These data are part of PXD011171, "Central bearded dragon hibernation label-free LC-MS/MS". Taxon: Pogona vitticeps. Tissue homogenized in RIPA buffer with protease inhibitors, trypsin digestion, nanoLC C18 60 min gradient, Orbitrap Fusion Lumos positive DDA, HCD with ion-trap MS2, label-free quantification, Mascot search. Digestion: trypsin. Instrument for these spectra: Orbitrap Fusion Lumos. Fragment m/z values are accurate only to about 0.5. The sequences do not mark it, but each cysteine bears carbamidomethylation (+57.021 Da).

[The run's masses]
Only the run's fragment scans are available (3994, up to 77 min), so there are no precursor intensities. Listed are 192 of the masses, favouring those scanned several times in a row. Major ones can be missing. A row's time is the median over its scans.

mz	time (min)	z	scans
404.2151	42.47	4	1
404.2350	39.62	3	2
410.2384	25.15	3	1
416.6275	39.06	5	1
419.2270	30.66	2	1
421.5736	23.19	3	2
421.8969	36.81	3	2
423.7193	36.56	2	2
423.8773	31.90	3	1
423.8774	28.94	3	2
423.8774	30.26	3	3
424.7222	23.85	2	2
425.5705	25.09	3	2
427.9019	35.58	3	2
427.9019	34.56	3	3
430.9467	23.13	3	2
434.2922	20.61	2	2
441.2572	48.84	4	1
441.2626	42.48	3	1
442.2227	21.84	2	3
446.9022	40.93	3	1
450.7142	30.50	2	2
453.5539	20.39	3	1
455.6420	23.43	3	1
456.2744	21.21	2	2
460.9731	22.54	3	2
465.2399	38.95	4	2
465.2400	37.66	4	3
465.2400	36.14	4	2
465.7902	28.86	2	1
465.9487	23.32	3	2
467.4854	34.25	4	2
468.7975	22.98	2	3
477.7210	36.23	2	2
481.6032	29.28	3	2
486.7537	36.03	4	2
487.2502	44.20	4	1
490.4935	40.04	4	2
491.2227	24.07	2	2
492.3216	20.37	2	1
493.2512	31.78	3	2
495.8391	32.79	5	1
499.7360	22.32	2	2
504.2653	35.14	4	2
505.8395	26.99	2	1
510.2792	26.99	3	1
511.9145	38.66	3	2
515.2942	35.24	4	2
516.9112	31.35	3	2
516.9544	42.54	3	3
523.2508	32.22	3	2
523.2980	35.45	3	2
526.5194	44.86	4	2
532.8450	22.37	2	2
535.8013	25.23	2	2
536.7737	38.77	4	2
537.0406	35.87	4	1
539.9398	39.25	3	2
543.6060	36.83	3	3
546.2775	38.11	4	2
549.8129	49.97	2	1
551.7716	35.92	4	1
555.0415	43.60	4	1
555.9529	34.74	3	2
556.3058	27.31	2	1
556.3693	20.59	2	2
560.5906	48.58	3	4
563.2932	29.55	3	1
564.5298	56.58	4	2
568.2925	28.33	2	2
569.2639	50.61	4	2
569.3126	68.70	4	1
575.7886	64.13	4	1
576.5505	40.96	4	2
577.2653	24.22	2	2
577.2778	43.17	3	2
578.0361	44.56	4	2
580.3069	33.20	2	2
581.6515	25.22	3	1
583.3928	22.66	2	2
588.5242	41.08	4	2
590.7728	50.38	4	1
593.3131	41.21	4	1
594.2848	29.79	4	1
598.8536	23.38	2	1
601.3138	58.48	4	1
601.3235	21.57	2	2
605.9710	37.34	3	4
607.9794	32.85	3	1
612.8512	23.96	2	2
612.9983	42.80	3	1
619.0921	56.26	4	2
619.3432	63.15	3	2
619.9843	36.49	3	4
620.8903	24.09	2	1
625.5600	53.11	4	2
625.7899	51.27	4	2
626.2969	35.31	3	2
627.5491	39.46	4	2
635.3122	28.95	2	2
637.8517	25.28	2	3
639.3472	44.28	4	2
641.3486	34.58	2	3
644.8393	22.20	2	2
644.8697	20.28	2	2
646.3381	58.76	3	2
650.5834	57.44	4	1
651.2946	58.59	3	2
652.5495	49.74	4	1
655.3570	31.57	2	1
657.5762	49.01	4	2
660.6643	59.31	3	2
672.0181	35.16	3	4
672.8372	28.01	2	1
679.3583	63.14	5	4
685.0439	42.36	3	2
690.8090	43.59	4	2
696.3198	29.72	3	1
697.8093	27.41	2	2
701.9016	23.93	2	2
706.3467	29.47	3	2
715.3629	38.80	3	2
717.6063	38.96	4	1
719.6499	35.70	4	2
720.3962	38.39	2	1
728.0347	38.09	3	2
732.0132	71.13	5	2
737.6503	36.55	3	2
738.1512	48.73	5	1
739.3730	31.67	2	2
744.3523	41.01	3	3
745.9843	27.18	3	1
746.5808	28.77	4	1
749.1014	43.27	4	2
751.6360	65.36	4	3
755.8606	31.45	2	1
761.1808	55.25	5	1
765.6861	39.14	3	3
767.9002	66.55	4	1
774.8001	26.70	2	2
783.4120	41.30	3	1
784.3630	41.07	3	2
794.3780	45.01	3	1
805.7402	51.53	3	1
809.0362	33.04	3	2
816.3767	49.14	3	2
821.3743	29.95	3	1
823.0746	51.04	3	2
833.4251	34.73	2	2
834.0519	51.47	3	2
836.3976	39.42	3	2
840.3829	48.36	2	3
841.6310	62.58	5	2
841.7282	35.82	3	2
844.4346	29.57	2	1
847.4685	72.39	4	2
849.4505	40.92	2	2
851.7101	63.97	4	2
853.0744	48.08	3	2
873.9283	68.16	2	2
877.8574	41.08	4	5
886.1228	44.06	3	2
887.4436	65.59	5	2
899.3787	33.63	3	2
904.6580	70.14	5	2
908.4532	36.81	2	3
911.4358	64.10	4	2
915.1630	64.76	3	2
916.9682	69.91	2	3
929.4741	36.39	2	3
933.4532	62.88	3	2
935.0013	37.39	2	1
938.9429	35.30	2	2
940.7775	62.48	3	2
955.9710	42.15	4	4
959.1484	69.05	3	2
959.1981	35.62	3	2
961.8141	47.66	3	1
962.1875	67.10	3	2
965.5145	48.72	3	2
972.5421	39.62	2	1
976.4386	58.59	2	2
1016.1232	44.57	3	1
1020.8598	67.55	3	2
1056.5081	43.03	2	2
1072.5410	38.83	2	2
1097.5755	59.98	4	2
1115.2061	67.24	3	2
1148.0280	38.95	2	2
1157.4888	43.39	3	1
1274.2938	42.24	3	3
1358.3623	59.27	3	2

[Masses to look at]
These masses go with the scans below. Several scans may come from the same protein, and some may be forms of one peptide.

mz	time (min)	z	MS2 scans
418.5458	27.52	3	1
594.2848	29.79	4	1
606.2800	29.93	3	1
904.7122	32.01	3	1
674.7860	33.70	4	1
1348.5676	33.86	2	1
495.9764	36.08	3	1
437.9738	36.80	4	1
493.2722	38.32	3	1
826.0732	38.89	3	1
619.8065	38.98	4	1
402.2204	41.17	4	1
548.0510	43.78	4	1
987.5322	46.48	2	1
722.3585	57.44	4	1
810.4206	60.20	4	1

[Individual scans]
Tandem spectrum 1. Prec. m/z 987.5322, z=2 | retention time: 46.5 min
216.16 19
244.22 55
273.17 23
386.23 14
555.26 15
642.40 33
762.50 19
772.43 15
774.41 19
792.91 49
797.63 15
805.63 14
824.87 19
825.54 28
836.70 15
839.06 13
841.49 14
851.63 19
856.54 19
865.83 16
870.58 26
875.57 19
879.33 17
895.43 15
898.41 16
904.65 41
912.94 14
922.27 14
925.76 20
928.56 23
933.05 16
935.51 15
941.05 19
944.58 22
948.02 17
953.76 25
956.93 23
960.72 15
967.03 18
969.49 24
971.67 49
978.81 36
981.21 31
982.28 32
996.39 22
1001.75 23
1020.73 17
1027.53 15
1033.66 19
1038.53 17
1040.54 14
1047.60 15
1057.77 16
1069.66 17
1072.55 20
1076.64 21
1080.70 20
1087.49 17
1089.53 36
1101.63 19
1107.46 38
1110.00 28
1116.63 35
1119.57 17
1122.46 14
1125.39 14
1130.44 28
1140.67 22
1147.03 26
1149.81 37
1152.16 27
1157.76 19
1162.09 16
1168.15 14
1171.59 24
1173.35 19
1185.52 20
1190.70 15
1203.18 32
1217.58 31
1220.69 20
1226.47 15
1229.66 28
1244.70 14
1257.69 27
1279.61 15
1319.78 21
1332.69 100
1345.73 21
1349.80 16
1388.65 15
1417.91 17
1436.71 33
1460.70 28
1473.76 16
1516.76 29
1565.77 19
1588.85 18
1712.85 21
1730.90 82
Candidate peptides:
1) NTGIKKPDYLATVDVDPK 90%
Annotation: 216.16 is b2; 244.22 is y2; 273.17 is b3; 386.23 is b4; 555.26 is y5-18; 642.40 is b6; 851.63 is y15(2+); 978.81 is precursor-18(2+); 1332.69 is y12; 1460.70 is y13; 1516.76 is b14; 1588.85 is y14; 1712.85 is b16-18; 1730.90 is b16

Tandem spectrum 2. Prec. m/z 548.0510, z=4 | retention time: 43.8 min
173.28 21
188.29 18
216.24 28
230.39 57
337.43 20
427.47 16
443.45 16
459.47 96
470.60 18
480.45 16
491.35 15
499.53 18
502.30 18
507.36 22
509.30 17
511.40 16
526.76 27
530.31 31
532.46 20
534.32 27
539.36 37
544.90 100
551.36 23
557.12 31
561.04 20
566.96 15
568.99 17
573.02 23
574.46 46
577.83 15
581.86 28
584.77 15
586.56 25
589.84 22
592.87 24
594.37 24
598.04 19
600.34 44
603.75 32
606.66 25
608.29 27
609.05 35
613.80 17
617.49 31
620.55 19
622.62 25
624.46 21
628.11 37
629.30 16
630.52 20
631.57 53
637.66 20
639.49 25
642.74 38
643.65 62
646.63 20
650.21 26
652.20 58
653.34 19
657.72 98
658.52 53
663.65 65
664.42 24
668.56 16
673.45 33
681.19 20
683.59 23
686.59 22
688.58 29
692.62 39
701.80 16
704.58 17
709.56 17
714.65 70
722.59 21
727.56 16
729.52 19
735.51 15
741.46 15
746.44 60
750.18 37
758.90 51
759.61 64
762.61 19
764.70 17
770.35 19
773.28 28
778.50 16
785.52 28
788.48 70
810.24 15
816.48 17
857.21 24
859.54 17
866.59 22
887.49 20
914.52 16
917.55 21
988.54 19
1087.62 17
Candidate peptides:
1) NTGIKKPDYLATVDVDPKSK 99%
Annotation: 188.29 is a2; 216.24 is b2; 230.39 is y4(2+); 459.47 is y4; 530.31 is y10(2+); 574.46 is y5; 624.46 is b6-18; 652.20 is b12(2+); 668.56 is y12(2+); 673.45 is y6; 692.62 is y19(3+) or b13-18(2+); 701.80 is b13(2+); 758.90 is b14(2+); 788.48 is y7; 887.49 is y8; 914.52 is b17(2+); 988.54 is y9

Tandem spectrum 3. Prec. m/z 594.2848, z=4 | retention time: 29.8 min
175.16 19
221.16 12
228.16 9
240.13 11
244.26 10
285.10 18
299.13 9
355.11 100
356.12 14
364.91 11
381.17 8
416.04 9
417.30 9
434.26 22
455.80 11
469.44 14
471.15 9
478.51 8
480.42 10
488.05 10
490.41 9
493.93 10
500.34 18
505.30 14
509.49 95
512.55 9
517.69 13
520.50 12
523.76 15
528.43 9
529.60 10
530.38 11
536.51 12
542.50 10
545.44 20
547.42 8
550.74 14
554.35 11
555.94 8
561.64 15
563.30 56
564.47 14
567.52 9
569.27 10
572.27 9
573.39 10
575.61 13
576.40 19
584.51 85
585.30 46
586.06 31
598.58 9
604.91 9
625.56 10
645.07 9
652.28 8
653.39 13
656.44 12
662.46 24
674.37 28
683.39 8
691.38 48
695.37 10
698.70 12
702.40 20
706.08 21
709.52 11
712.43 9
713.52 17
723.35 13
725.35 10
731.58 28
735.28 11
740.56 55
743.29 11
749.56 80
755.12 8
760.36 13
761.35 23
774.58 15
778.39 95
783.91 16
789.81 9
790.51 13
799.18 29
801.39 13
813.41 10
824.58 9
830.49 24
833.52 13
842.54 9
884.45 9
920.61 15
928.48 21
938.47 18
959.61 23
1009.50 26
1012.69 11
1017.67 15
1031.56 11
Candidate peptides:
1) TAQTRENHAKADSSVSQEQMR 99%
Annotation: 175.16 is y1; 434.26 is y3; 505.30 is b9(2+); 563.30 is y4; 564.47 is y4 iso1; 604.91 is b11(2+) or b17(3+); 662.46 is b12(2+); 674.37 is y5-17 or y12-18(2+); 683.39 is y12(2+); 691.38 is y5; 706.08 is b13(2+); 740.56 is b14-18(2+); 749.56 is b14(2+); 760.36 is y6-18; 761.35 is y6-17; 778.39 is y6; 799.18 is b15(2+); 801.39 is b7; 842.54 is b16(2+); 938.47 is b8; 1009.50 is b9

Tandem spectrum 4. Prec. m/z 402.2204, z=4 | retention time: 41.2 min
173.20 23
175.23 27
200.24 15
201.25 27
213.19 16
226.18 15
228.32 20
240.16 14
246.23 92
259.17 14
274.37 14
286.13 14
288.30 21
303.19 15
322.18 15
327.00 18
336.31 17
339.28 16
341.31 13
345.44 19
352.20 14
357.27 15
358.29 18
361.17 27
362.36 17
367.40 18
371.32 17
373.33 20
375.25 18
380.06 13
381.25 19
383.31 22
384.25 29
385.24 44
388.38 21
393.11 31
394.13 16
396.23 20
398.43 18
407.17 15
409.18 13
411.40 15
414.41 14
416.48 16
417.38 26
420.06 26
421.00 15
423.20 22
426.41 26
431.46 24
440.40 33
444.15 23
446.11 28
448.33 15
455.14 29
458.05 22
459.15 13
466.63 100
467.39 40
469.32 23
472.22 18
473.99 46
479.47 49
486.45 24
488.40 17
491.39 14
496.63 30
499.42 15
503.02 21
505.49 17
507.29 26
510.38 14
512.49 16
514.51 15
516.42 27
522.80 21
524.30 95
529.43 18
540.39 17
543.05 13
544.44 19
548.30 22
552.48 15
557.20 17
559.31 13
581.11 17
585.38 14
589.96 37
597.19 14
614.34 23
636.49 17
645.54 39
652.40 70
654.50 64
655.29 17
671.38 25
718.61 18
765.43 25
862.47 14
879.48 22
Candidate peptides:
1) AVKEGELNLKYDAR 99%
Annotation: 175.23 is y1; 246.23 is y2; 361.17 is y3; 440.40 is y7(2+); 479.47 is y12(3+); 496.63 is y8(2+); 507.29 is y4-17; 524.30 is y4; 589.96 is y10(2+); 614.34 is b6; 652.40 is y5; 654.50 is y11(2+); 718.61 is y12(2+); 765.43 is y6; 879.48 is y7

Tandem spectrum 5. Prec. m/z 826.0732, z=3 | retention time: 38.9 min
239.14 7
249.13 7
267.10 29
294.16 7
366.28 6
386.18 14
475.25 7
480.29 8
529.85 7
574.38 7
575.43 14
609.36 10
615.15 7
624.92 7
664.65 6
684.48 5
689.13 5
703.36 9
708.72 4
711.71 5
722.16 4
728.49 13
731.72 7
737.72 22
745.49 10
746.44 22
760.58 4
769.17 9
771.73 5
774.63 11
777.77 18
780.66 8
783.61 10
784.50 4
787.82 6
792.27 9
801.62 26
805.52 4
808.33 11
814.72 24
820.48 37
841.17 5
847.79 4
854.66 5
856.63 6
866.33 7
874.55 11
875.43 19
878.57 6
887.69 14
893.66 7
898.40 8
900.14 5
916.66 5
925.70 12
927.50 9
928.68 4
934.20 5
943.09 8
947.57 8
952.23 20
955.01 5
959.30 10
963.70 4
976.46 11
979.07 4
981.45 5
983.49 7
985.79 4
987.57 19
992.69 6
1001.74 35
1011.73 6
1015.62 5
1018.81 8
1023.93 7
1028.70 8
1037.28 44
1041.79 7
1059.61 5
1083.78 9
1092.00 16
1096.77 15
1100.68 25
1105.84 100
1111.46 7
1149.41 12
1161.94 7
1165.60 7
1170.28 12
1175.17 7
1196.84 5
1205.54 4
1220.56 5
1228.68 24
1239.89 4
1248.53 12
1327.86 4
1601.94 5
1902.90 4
Candidate peptides:
1) HEHAVEGDCNVKLLKHEGEFK 99%
Annotation: 239.14 is a2; 249.13 is b2-18; 267.10 is b2; 294.16 is y2; 386.18 is b3-18; 475.25 is b4; 480.29 is y4; 574.38 is b5; 575.43 is b10(2+); 609.36 is y5; 624.92 is b11(2+); 664.65 is y11(2+); 703.36 is b6; 728.49 is b19(3+) or y6-18; 737.72 is y19(3+); 745.49 is b13(2+); 746.44 is y6; 777.77 is b20(3+); 780.66 is y20(3+); 801.62 is y13(2+); 820.48 is precursor-18(3+); 874.55 is y7; 875.43 is b8; 878.57 is y15-18(2+); 887.69 is y15(2+); 925.70 is b16-18(2+); 943.09 is y16-18(2+); 952.23 is y16(2+); 987.57 is y8; 1001.74 is y17(2+); 1037.28 is y18(2+); 1092.00 is b19(2+); 1096.77 is y19-18(2+); 1100.68 is y9; 1105.84 is y19(2+); 1149.41 is b10; 1165.60 is b20(2+); 1170.28 is y20(2+); 1228.68 is y10; 1248.53 is b11; 1327.86 is y11; 1601.94 is y13; 1902.90 is y16

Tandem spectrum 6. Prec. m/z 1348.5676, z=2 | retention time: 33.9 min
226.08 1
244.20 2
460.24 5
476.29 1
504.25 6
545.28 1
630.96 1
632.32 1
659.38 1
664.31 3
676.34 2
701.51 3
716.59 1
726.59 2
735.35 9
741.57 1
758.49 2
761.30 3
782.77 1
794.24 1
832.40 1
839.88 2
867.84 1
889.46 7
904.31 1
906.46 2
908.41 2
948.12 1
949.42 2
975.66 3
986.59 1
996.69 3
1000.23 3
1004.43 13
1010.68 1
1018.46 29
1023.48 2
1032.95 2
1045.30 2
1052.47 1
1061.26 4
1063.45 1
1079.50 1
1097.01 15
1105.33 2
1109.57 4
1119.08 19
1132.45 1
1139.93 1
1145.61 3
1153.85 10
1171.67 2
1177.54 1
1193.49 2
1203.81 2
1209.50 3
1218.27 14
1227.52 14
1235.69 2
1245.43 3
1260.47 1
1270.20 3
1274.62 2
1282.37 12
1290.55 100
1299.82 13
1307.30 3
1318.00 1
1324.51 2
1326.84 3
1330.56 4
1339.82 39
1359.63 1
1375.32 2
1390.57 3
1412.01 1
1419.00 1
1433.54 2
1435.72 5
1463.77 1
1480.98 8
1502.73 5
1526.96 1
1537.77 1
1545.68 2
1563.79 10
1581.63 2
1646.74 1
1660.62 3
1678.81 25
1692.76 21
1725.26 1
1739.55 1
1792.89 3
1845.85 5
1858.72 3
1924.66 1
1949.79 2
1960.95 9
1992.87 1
Candidate peptides:
1) KMEDCAPADSRESSQPCATDSEKP 99%
Annotation: 244.20 is y2; 460.24 is y4; 504.25 is b4; 664.31 is b5; 676.34 is y6; 735.35 is b6; 889.46 is y8-18; 1004.43 is y9; 1018.46 is b9; 1097.01 is y20(2+); 1119.08 is b20(2+); 1145.61 is y21-18(2+); 1290.55 is b23(2+); 1339.82 is precursor-18(2+); 1390.57 is b12; 1435.72 is y13; 1678.81 is y15; 1692.76 is b15; 1949.79 is b17

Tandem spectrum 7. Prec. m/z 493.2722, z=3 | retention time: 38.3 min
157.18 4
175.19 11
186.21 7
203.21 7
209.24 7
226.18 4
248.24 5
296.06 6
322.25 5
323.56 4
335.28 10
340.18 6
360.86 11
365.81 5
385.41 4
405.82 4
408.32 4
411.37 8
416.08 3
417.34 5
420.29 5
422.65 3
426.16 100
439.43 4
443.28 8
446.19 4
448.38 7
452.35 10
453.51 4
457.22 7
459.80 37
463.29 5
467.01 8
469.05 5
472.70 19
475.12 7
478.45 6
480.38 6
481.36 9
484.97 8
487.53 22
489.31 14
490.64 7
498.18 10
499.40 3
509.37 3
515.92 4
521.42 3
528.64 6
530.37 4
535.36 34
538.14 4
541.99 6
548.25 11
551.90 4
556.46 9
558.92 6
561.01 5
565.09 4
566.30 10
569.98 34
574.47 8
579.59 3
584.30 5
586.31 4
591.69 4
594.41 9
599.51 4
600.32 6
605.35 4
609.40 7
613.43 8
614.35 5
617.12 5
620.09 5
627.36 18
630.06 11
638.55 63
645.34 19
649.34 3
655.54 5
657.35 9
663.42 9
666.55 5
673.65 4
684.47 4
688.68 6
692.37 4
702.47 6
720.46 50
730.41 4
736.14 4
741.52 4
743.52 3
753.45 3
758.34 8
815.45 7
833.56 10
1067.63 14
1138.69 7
Candidate peptides:
1) TTHASFIGKSISTK 99%
Annotation: 175.19 is a2; 203.21 is b2; 248.24 is y2; 335.28 is y3; 340.18 is b3; 360.86 is y7(2+); 417.34 is y8(2+); 426.16 is y12(3+); 448.38 is y4; 459.80 is y13(3+); 472.70 is b9(2+); 487.53 is precursor-18(3+); 498.18 is b5; 535.36 is y5; 569.98 is y11(2+); 627.36 is b6-18; 638.55 is y12(2+); 645.34 is b6; 657.35 is b13-18(2+); 663.42 is y6; 720.46 is y7; 758.34 is b7; 815.45 is b8; 833.56 is y8; 1067.63 is y10; 1138.69 is y11

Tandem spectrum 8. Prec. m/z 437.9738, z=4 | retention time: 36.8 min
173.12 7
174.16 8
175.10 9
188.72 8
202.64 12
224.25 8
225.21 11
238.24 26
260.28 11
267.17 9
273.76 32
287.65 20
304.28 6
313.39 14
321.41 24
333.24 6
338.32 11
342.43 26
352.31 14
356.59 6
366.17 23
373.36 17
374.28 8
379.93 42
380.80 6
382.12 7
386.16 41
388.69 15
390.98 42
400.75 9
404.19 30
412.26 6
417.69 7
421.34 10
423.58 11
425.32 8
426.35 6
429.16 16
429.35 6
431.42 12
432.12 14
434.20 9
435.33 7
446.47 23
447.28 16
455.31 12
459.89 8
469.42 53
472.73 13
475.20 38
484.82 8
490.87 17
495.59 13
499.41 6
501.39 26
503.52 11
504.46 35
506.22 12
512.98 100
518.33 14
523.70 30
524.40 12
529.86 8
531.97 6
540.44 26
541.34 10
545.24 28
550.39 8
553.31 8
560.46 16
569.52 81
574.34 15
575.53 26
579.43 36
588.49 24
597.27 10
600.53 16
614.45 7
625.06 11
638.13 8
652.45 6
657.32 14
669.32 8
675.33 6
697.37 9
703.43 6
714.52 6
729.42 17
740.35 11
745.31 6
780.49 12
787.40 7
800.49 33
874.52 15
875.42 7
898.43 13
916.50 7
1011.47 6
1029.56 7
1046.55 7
Compared with scan 5, this peptide measures about 727.33 Da lighter. Shared peaks include that scan's b2, b4, b5, b6, b10(2+), b11(2+) and b13(2+). Shifted by that mass: scan 5's y8 to 260.28 (y2 here), y9 to 373.36 (y3 here), y10 to 501.39 (y4 here), y11 to 600.53 (y5 here), y13 to 874.52 (y7 here).
Candidate peptides:
1) HEHAVEGDCNVKLLK 99%
Annotation: 202.64 is b3(2+); 238.24 is b4(2+); 260.28 is y2; 267.17 is b2; 287.65 is b5(2+); 352.31 is b6(2+); 373.36 is y3; 386.16 is b3-18; 404.19 is b3; 475.20 is b4; 495.59 is y8(2+); 501.39 is y4; 518.33 is b9(2+); 523.70 is y9(2+); 574.34 is b5; 575.53 is b10(2+); 588.49 is y10(2+); 600.53 is y5; 625.06 is b11(2+); 638.13 is y11(2+); 703.43 is b6; 714.52 is y6; 745.31 is b13(2+); 874.52 is y7; 1029.56 is y9-17; 1046.55 is y9

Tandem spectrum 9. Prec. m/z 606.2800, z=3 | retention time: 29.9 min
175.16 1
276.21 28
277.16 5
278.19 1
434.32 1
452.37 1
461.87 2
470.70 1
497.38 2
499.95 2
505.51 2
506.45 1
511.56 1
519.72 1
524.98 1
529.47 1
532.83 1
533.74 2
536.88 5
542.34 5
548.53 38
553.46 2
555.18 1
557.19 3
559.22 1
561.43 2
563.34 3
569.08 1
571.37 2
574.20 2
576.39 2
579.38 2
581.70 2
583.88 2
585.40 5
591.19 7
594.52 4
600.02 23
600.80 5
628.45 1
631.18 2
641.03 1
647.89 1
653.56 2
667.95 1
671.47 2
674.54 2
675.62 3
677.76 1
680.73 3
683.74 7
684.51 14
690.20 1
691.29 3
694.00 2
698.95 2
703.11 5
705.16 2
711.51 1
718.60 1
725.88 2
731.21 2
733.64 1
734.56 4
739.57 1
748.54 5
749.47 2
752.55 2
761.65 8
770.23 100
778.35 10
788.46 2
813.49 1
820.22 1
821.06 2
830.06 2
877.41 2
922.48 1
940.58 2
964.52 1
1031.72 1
Candidate peptides:
1) ENHAKADSSVSQEQMR 99%
Annotation: 548.53 is b15(3+); 691.29 is y5; 778.35 is y6

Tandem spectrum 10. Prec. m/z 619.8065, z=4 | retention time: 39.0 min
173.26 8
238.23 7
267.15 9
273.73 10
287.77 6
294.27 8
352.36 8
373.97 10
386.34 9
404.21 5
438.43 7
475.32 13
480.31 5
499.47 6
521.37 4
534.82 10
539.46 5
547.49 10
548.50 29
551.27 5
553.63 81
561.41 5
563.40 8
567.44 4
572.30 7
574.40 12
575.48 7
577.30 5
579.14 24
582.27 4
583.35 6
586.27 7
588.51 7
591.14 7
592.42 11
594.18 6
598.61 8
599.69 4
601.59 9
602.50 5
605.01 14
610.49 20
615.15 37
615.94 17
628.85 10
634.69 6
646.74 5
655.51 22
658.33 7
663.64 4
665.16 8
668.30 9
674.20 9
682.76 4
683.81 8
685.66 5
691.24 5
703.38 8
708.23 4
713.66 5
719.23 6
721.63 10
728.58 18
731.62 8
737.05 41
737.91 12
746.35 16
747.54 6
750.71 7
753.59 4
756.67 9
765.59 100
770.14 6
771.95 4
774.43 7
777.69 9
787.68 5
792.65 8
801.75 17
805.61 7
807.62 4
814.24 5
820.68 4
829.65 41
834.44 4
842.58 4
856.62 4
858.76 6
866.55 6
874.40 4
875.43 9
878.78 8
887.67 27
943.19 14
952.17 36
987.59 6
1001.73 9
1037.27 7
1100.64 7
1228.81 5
The same neutral mass as scan 5, at another charge and at about the same time. The peaks in common include scan 5's y8, y9, y10, y13(2+), y15(2+), y16(2+), y17(2+) and y18(2+).
Candidate peptides:
1) HEHAVEGDCNVKLLKHEGEFK 99%
Annotation: 267.15 is b2; 294.27 is y2; 352.36 is b6(2+); 373.97 is y6(2+); 386.34 is b3-18; 404.21 is b3; 475.32 is b4; 480.31 is y4; 534.82 is y13(3+); 574.40 is b5; 592.42 is y5-17 or y15(3+); 615.15 is y10(2+); 655.51 is y11-18(2+); 668.30 is y17(3+); 703.38 is b6; 721.63 is y12(2+); 728.58 is b19(3+) or y6-18; 746.35 is y6; 747.54 is y6 iso1; 777.69 is b20(3+); 801.75 is y13(2+); 874.40 is y7; 875.43 is b8; 887.67 is y15(2+); 943.19 is y16-18(2+); 952.17 is y16(2+); 987.59 is y8; 1001.73 is y17(2+); 1037.27 is y18(2+); 1100.64 is y9; 1228.81 is y10

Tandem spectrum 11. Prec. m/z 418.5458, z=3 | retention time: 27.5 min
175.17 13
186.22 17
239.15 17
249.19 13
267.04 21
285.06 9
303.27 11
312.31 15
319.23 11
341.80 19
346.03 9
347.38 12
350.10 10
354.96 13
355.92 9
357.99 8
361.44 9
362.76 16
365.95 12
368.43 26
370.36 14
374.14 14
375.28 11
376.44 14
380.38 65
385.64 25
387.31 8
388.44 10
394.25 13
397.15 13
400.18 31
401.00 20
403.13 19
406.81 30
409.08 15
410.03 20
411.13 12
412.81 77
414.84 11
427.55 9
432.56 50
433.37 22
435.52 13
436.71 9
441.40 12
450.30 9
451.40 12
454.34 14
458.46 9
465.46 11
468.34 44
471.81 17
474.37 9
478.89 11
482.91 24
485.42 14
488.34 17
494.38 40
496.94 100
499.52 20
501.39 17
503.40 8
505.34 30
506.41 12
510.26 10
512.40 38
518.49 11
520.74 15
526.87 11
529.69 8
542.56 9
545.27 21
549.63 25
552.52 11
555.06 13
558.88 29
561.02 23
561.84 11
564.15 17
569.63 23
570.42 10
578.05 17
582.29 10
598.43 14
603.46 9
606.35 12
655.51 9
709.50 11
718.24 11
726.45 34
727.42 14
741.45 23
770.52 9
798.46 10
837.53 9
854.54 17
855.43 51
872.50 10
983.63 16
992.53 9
Candidate peptides:
1) HEAERLQAGKD 99%
Annotation: 239.15 is a2; 267.04 is b2; 312.31 is b5(2+); 319.23 is y3; 394.25 is y7(2+); 412.81 is precursor-18(3+); 432.56 is b7(2+); 468.34 is b8(2+); 494.38 is y9(2+); 496.94 is b9(2+); 558.88 is y10(2+); 561.02 is b10(2+); 992.53 is b9

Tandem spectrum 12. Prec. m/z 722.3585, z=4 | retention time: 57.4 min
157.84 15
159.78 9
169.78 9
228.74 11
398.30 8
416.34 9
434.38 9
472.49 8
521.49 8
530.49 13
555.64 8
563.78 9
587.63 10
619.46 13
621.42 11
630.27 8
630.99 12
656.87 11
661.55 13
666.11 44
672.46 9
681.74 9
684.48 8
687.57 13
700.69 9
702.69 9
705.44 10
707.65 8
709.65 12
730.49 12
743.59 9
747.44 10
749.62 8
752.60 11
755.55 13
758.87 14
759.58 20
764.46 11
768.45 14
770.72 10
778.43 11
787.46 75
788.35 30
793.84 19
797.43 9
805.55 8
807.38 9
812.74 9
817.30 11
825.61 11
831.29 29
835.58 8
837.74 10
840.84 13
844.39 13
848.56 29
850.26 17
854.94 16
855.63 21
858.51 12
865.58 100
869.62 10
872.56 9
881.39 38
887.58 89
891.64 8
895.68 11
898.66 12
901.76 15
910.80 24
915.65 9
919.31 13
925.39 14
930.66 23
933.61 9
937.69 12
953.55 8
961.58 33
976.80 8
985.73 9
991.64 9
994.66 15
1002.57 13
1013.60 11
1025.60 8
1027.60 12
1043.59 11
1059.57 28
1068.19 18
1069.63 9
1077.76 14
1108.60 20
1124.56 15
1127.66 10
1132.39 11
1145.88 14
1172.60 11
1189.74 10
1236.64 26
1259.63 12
Candidate peptides:
1) VGAPALDKFNNWGGSLSLGHPFGATGCR 99%
Annotation: 521.49 is y10-18(2+); 621.42 is y6; 730.49 is y14(2+); 752.60 is b8; 758.87 is y15(2+); 768.45 is y7; 787.46 is y16(2+); 865.58 is y8; 881.39 is y25-18(3+) or b9-18; 887.58 is y25(3+); 937.69 is y18(2+); 994.66 is y19(2+); 1002.57 is y9; 1013.60 is b10; 1059.57 is y10; 1068.19 is y20(2+); 1127.66 is b11; 1132.39 is y21(2+); 1172.60 is y11; 1189.74 is y22(2+); 1259.63 is y12

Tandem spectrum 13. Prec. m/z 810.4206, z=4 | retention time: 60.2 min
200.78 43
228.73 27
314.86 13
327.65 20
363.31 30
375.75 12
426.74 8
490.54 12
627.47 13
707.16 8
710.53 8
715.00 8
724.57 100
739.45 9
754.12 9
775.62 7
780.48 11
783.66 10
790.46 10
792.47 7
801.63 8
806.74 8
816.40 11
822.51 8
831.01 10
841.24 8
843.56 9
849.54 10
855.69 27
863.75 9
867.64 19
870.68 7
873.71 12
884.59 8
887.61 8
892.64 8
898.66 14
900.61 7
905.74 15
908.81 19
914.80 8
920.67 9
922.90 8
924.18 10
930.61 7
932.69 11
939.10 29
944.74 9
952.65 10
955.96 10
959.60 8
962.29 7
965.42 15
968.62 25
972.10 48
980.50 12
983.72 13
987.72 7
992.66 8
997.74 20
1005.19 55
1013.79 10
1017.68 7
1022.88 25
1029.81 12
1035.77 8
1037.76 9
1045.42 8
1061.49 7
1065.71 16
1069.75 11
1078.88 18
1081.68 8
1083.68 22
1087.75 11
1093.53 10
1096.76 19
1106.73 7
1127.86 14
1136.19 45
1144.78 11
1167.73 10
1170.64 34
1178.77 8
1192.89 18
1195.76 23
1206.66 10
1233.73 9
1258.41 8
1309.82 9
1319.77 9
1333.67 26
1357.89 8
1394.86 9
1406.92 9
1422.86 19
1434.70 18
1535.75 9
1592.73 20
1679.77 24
Candidate peptides:
1) NIVVVDGVRIPFLHSGTTYSDLMPHDLSR 99%
Annotation: 490.54 is y4; 627.47 is y5; 724.57 is y6; 780.48 is b14(2+); 843.56 is b16-18(2+); 855.69 is y7; 905.74 is y24(3+); 944.74 is b18-18(2+); 952.65 is b9; 965.42 is y17(2+); 968.62 is y8; 1037.76 is a10; 1065.71 is b10; 1069.75 is b20-18(2+); 1078.88 is b20(2+) or y19-18(2+); 1083.68 is y9; 1087.75 is y19(2+); 1136.19 is b21(2+); 1170.64 is y10; 1192.89 is b22(2+); 1258.41 is b23(2+); 1309.82 is b12; 1333.67 is y11; 1357.89 is y24(2+); 1422.86 is b13; 1434.70 is y12; 1535.75 is y13; 1592.73 is y14; 1679.77 is y15

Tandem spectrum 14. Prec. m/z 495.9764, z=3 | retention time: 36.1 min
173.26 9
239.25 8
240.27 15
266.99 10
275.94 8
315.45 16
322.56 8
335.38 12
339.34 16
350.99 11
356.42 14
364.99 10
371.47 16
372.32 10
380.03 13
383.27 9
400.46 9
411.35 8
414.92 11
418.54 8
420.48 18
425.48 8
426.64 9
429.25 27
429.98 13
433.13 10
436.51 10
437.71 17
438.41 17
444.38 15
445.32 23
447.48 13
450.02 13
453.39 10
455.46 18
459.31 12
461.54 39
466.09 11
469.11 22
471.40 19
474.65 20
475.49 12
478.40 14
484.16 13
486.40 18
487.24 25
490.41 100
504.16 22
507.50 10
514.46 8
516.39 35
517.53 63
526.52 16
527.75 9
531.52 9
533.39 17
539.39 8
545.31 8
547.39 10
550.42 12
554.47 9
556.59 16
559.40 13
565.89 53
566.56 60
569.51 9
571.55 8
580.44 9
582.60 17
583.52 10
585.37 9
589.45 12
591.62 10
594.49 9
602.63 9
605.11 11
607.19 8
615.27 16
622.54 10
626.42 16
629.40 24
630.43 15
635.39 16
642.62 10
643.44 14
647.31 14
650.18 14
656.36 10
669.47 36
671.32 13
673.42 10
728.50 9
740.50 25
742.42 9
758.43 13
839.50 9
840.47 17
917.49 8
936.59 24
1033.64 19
Candidate peptides:
1) QKVPPPVAPKPSLK 99%
Annotation: 239.25 is b2-18; 420.48 is y8(2+); 425.48 is a4; 444.38 is y4; 453.39 is b4; 469.11 is y9(2+); 490.41 is precursor-18(3+); 517.53 is y10(2+); 550.42 is b5; 565.89 is y11(2+); 629.40 is b6-18; 647.31 is b6; 669.47 is y6; 740.50 is y7; 839.50 is y8; 936.59 is y9; 1033.64 is y10

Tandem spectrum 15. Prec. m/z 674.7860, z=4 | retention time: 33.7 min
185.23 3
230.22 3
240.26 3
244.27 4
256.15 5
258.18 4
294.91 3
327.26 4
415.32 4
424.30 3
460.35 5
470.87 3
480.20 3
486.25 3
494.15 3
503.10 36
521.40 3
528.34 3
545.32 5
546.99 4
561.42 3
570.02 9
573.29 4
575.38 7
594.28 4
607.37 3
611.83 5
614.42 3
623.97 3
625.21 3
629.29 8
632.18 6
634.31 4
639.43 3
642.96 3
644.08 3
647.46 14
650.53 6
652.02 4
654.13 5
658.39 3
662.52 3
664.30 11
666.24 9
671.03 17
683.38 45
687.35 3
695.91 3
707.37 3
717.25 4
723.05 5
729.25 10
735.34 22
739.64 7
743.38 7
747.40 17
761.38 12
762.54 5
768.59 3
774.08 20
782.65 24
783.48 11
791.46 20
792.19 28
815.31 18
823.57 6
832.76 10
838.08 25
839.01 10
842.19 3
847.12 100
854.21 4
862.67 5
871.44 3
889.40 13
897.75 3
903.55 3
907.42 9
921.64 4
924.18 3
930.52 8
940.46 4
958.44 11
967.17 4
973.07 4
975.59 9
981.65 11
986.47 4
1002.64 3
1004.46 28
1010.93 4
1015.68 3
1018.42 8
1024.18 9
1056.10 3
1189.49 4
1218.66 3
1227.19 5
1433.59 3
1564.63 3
Same neutral mass as scan 6, in a different charge state and at about the same time. The peaks in common include that scan's b5, b6, b9, y2, y4 and y9.
Candidate peptides:
1) KMEDCAPADSRESSQPCATDSEKP 99%
Annotation: 244.27 is y2; 460.35 is y4; 486.25 is b4-18; 503.10 is y9(2+); 575.38 is y5; 658.39 is y6-18; 664.30 is b5; 695.91 is b12(2+); 735.34 is b6; 747.40 is y7; 774.08 is b14-18(2+); 782.65 is b14(2+); 815.31 is b7-17; 838.08 is b15-18(2+); 847.12 is b15(2+); 889.40 is y8-18; 903.55 is b8; 907.42 is y8; 975.59 is b17(2+); 981.65 is y18(2+); 986.47 is y9-18; 1004.46 is y9; 1010.93 is b18(2+); 1018.42 is b9; 1227.19 is b22(2+); 1564.63 is b14

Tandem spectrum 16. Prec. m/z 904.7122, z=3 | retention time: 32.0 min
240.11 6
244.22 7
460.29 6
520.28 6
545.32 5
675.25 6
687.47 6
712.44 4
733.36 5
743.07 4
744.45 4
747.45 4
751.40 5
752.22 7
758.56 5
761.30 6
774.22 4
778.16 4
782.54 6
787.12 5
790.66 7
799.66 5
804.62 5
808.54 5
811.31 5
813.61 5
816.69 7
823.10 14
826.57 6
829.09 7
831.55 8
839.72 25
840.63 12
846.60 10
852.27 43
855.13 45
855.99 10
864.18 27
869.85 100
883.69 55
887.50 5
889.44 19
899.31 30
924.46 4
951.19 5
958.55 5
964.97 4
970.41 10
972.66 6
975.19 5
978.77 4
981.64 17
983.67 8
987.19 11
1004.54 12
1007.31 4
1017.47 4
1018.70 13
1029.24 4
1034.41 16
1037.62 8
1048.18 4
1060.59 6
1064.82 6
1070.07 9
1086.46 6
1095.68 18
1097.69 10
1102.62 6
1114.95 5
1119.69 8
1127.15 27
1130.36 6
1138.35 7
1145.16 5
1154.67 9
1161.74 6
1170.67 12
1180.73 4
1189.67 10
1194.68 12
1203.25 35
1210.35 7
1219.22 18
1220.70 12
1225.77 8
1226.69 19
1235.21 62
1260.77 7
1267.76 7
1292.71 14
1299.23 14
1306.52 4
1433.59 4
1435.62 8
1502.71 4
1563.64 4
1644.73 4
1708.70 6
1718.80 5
Relative to scan 6, the neutral mass is about 15.99 Da heavier. The peaks in common include that scan's y2, y9 and y13. Moved by the same mass, divided by the ion's charge: that scan's b4 to 520.28, b6 to 751.40, b9 to 1034.41, b15 to 1708.70, b20(2+) to 1127.15.
Candidate peptides:
1) KM(+15.99)EDCAPADSRESSQPCATDSEKP 99%
Annotation: 244.22 is y2; 520.28 is b4; 733.36 is b6-18; 751.40 is b6; 839.72 is y15(2+); 855.13 is b15(2+); 889.44 is y8-18; 981.64 is y18(2+); 983.67 is b17(2+); 1004.54 is y9; 1018.70 is b18(2+); 1034.41 is b9; 1127.15 is b20(2+); 1154.67 is y21(2+); 1170.67 is b21(2+); 1219.22 is y22(2+); 1235.21 is b22(2+); 1292.71 is y23(2+); 1299.23 is b23(2+); 1306.52 is y12; 1435.62 is y13; 1708.70 is b15

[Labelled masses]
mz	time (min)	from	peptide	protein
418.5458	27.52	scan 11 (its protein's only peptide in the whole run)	HEAERLQAGKD	PET100 (rests on one peptide)
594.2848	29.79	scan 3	TAQTRENHAKADSSVSQEQMR	PACSIN3
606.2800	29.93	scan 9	ENHAKADSSVSQEQMR	PACSIN3
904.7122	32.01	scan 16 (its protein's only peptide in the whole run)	KM(+15.99)EDCAPADSRESSQPCATDSEKP	SERPINF2 (rests on one peptide)
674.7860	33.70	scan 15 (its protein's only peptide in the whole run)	KMEDCAPADSRESSQPCATDSEKP	SERPINF2 (rests on one peptide)
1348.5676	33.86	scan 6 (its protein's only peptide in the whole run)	KMEDCAPADSRESSQPCATDSEKP	SERPINF2 (rests on one peptide)
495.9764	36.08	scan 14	QKVPPPVAPKPSLK	SYNPO2
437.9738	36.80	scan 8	HEHAVEGDCNVKLLK	AHSG
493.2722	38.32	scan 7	TTHASFIGKSISTK	TGM2
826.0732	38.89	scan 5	HEHAVEGDCNVKLLKHEGEFK	AHSG
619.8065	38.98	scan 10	HEHAVEGDCNVKLLKHEGEFK	AHSG
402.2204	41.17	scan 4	AVKEGELNLKYDAR	TGM2
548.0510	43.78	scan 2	NTGIKKPDYLATVDVDPKSK	Methanethiol oxidase (A0A6J0TZM2)
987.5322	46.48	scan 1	NTGIKKPDYLATVDVDPK	Methanethiol oxidase (A0A6J0TZM2)
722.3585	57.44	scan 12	VGAPALDKFNNWGGSLSLGHPFGATGCR	HADHB
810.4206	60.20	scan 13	NIVVVDGVRIPFLHSGTTYSDLMPHDLSR	HADHB

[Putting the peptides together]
- Scans 1 and 2: 2 peptides of Methanethiol oxidase (LOC110081523, A0A6J0TZM2). These scans cover residues 34-53 of its 471 residues.
- Scans 3 and 9: 2 peptides of Protein kinase C and casein kinase substrate in neurons protein 3 isoform X1 (PACSIN3, A0ABM5F9P9). These scans cover residues 187-207 of its 478 residues.
- Scans 4 and 7: 2 peptides of Protein-glutamine gamma-glutamyltransferase 2 (TGM2, A0ABM5G4V5). These scans cover residues 378-391 and 415-428 of its 687 residues.
- Scans 5, 8 and 10: 2 peptides of Alpha-2-HS-glycoprotein (AHSG, A0A6J0V3W9). These scans cover residues 107-127 of its 351 residues.
- Scans 12 and 13: 2 peptides of Trifunctional enzyme subunit beta, mitochondrial (HADHB, A0A6J0VAH9). These scans cover residues 53-81 and 409-436 of its 474 residues.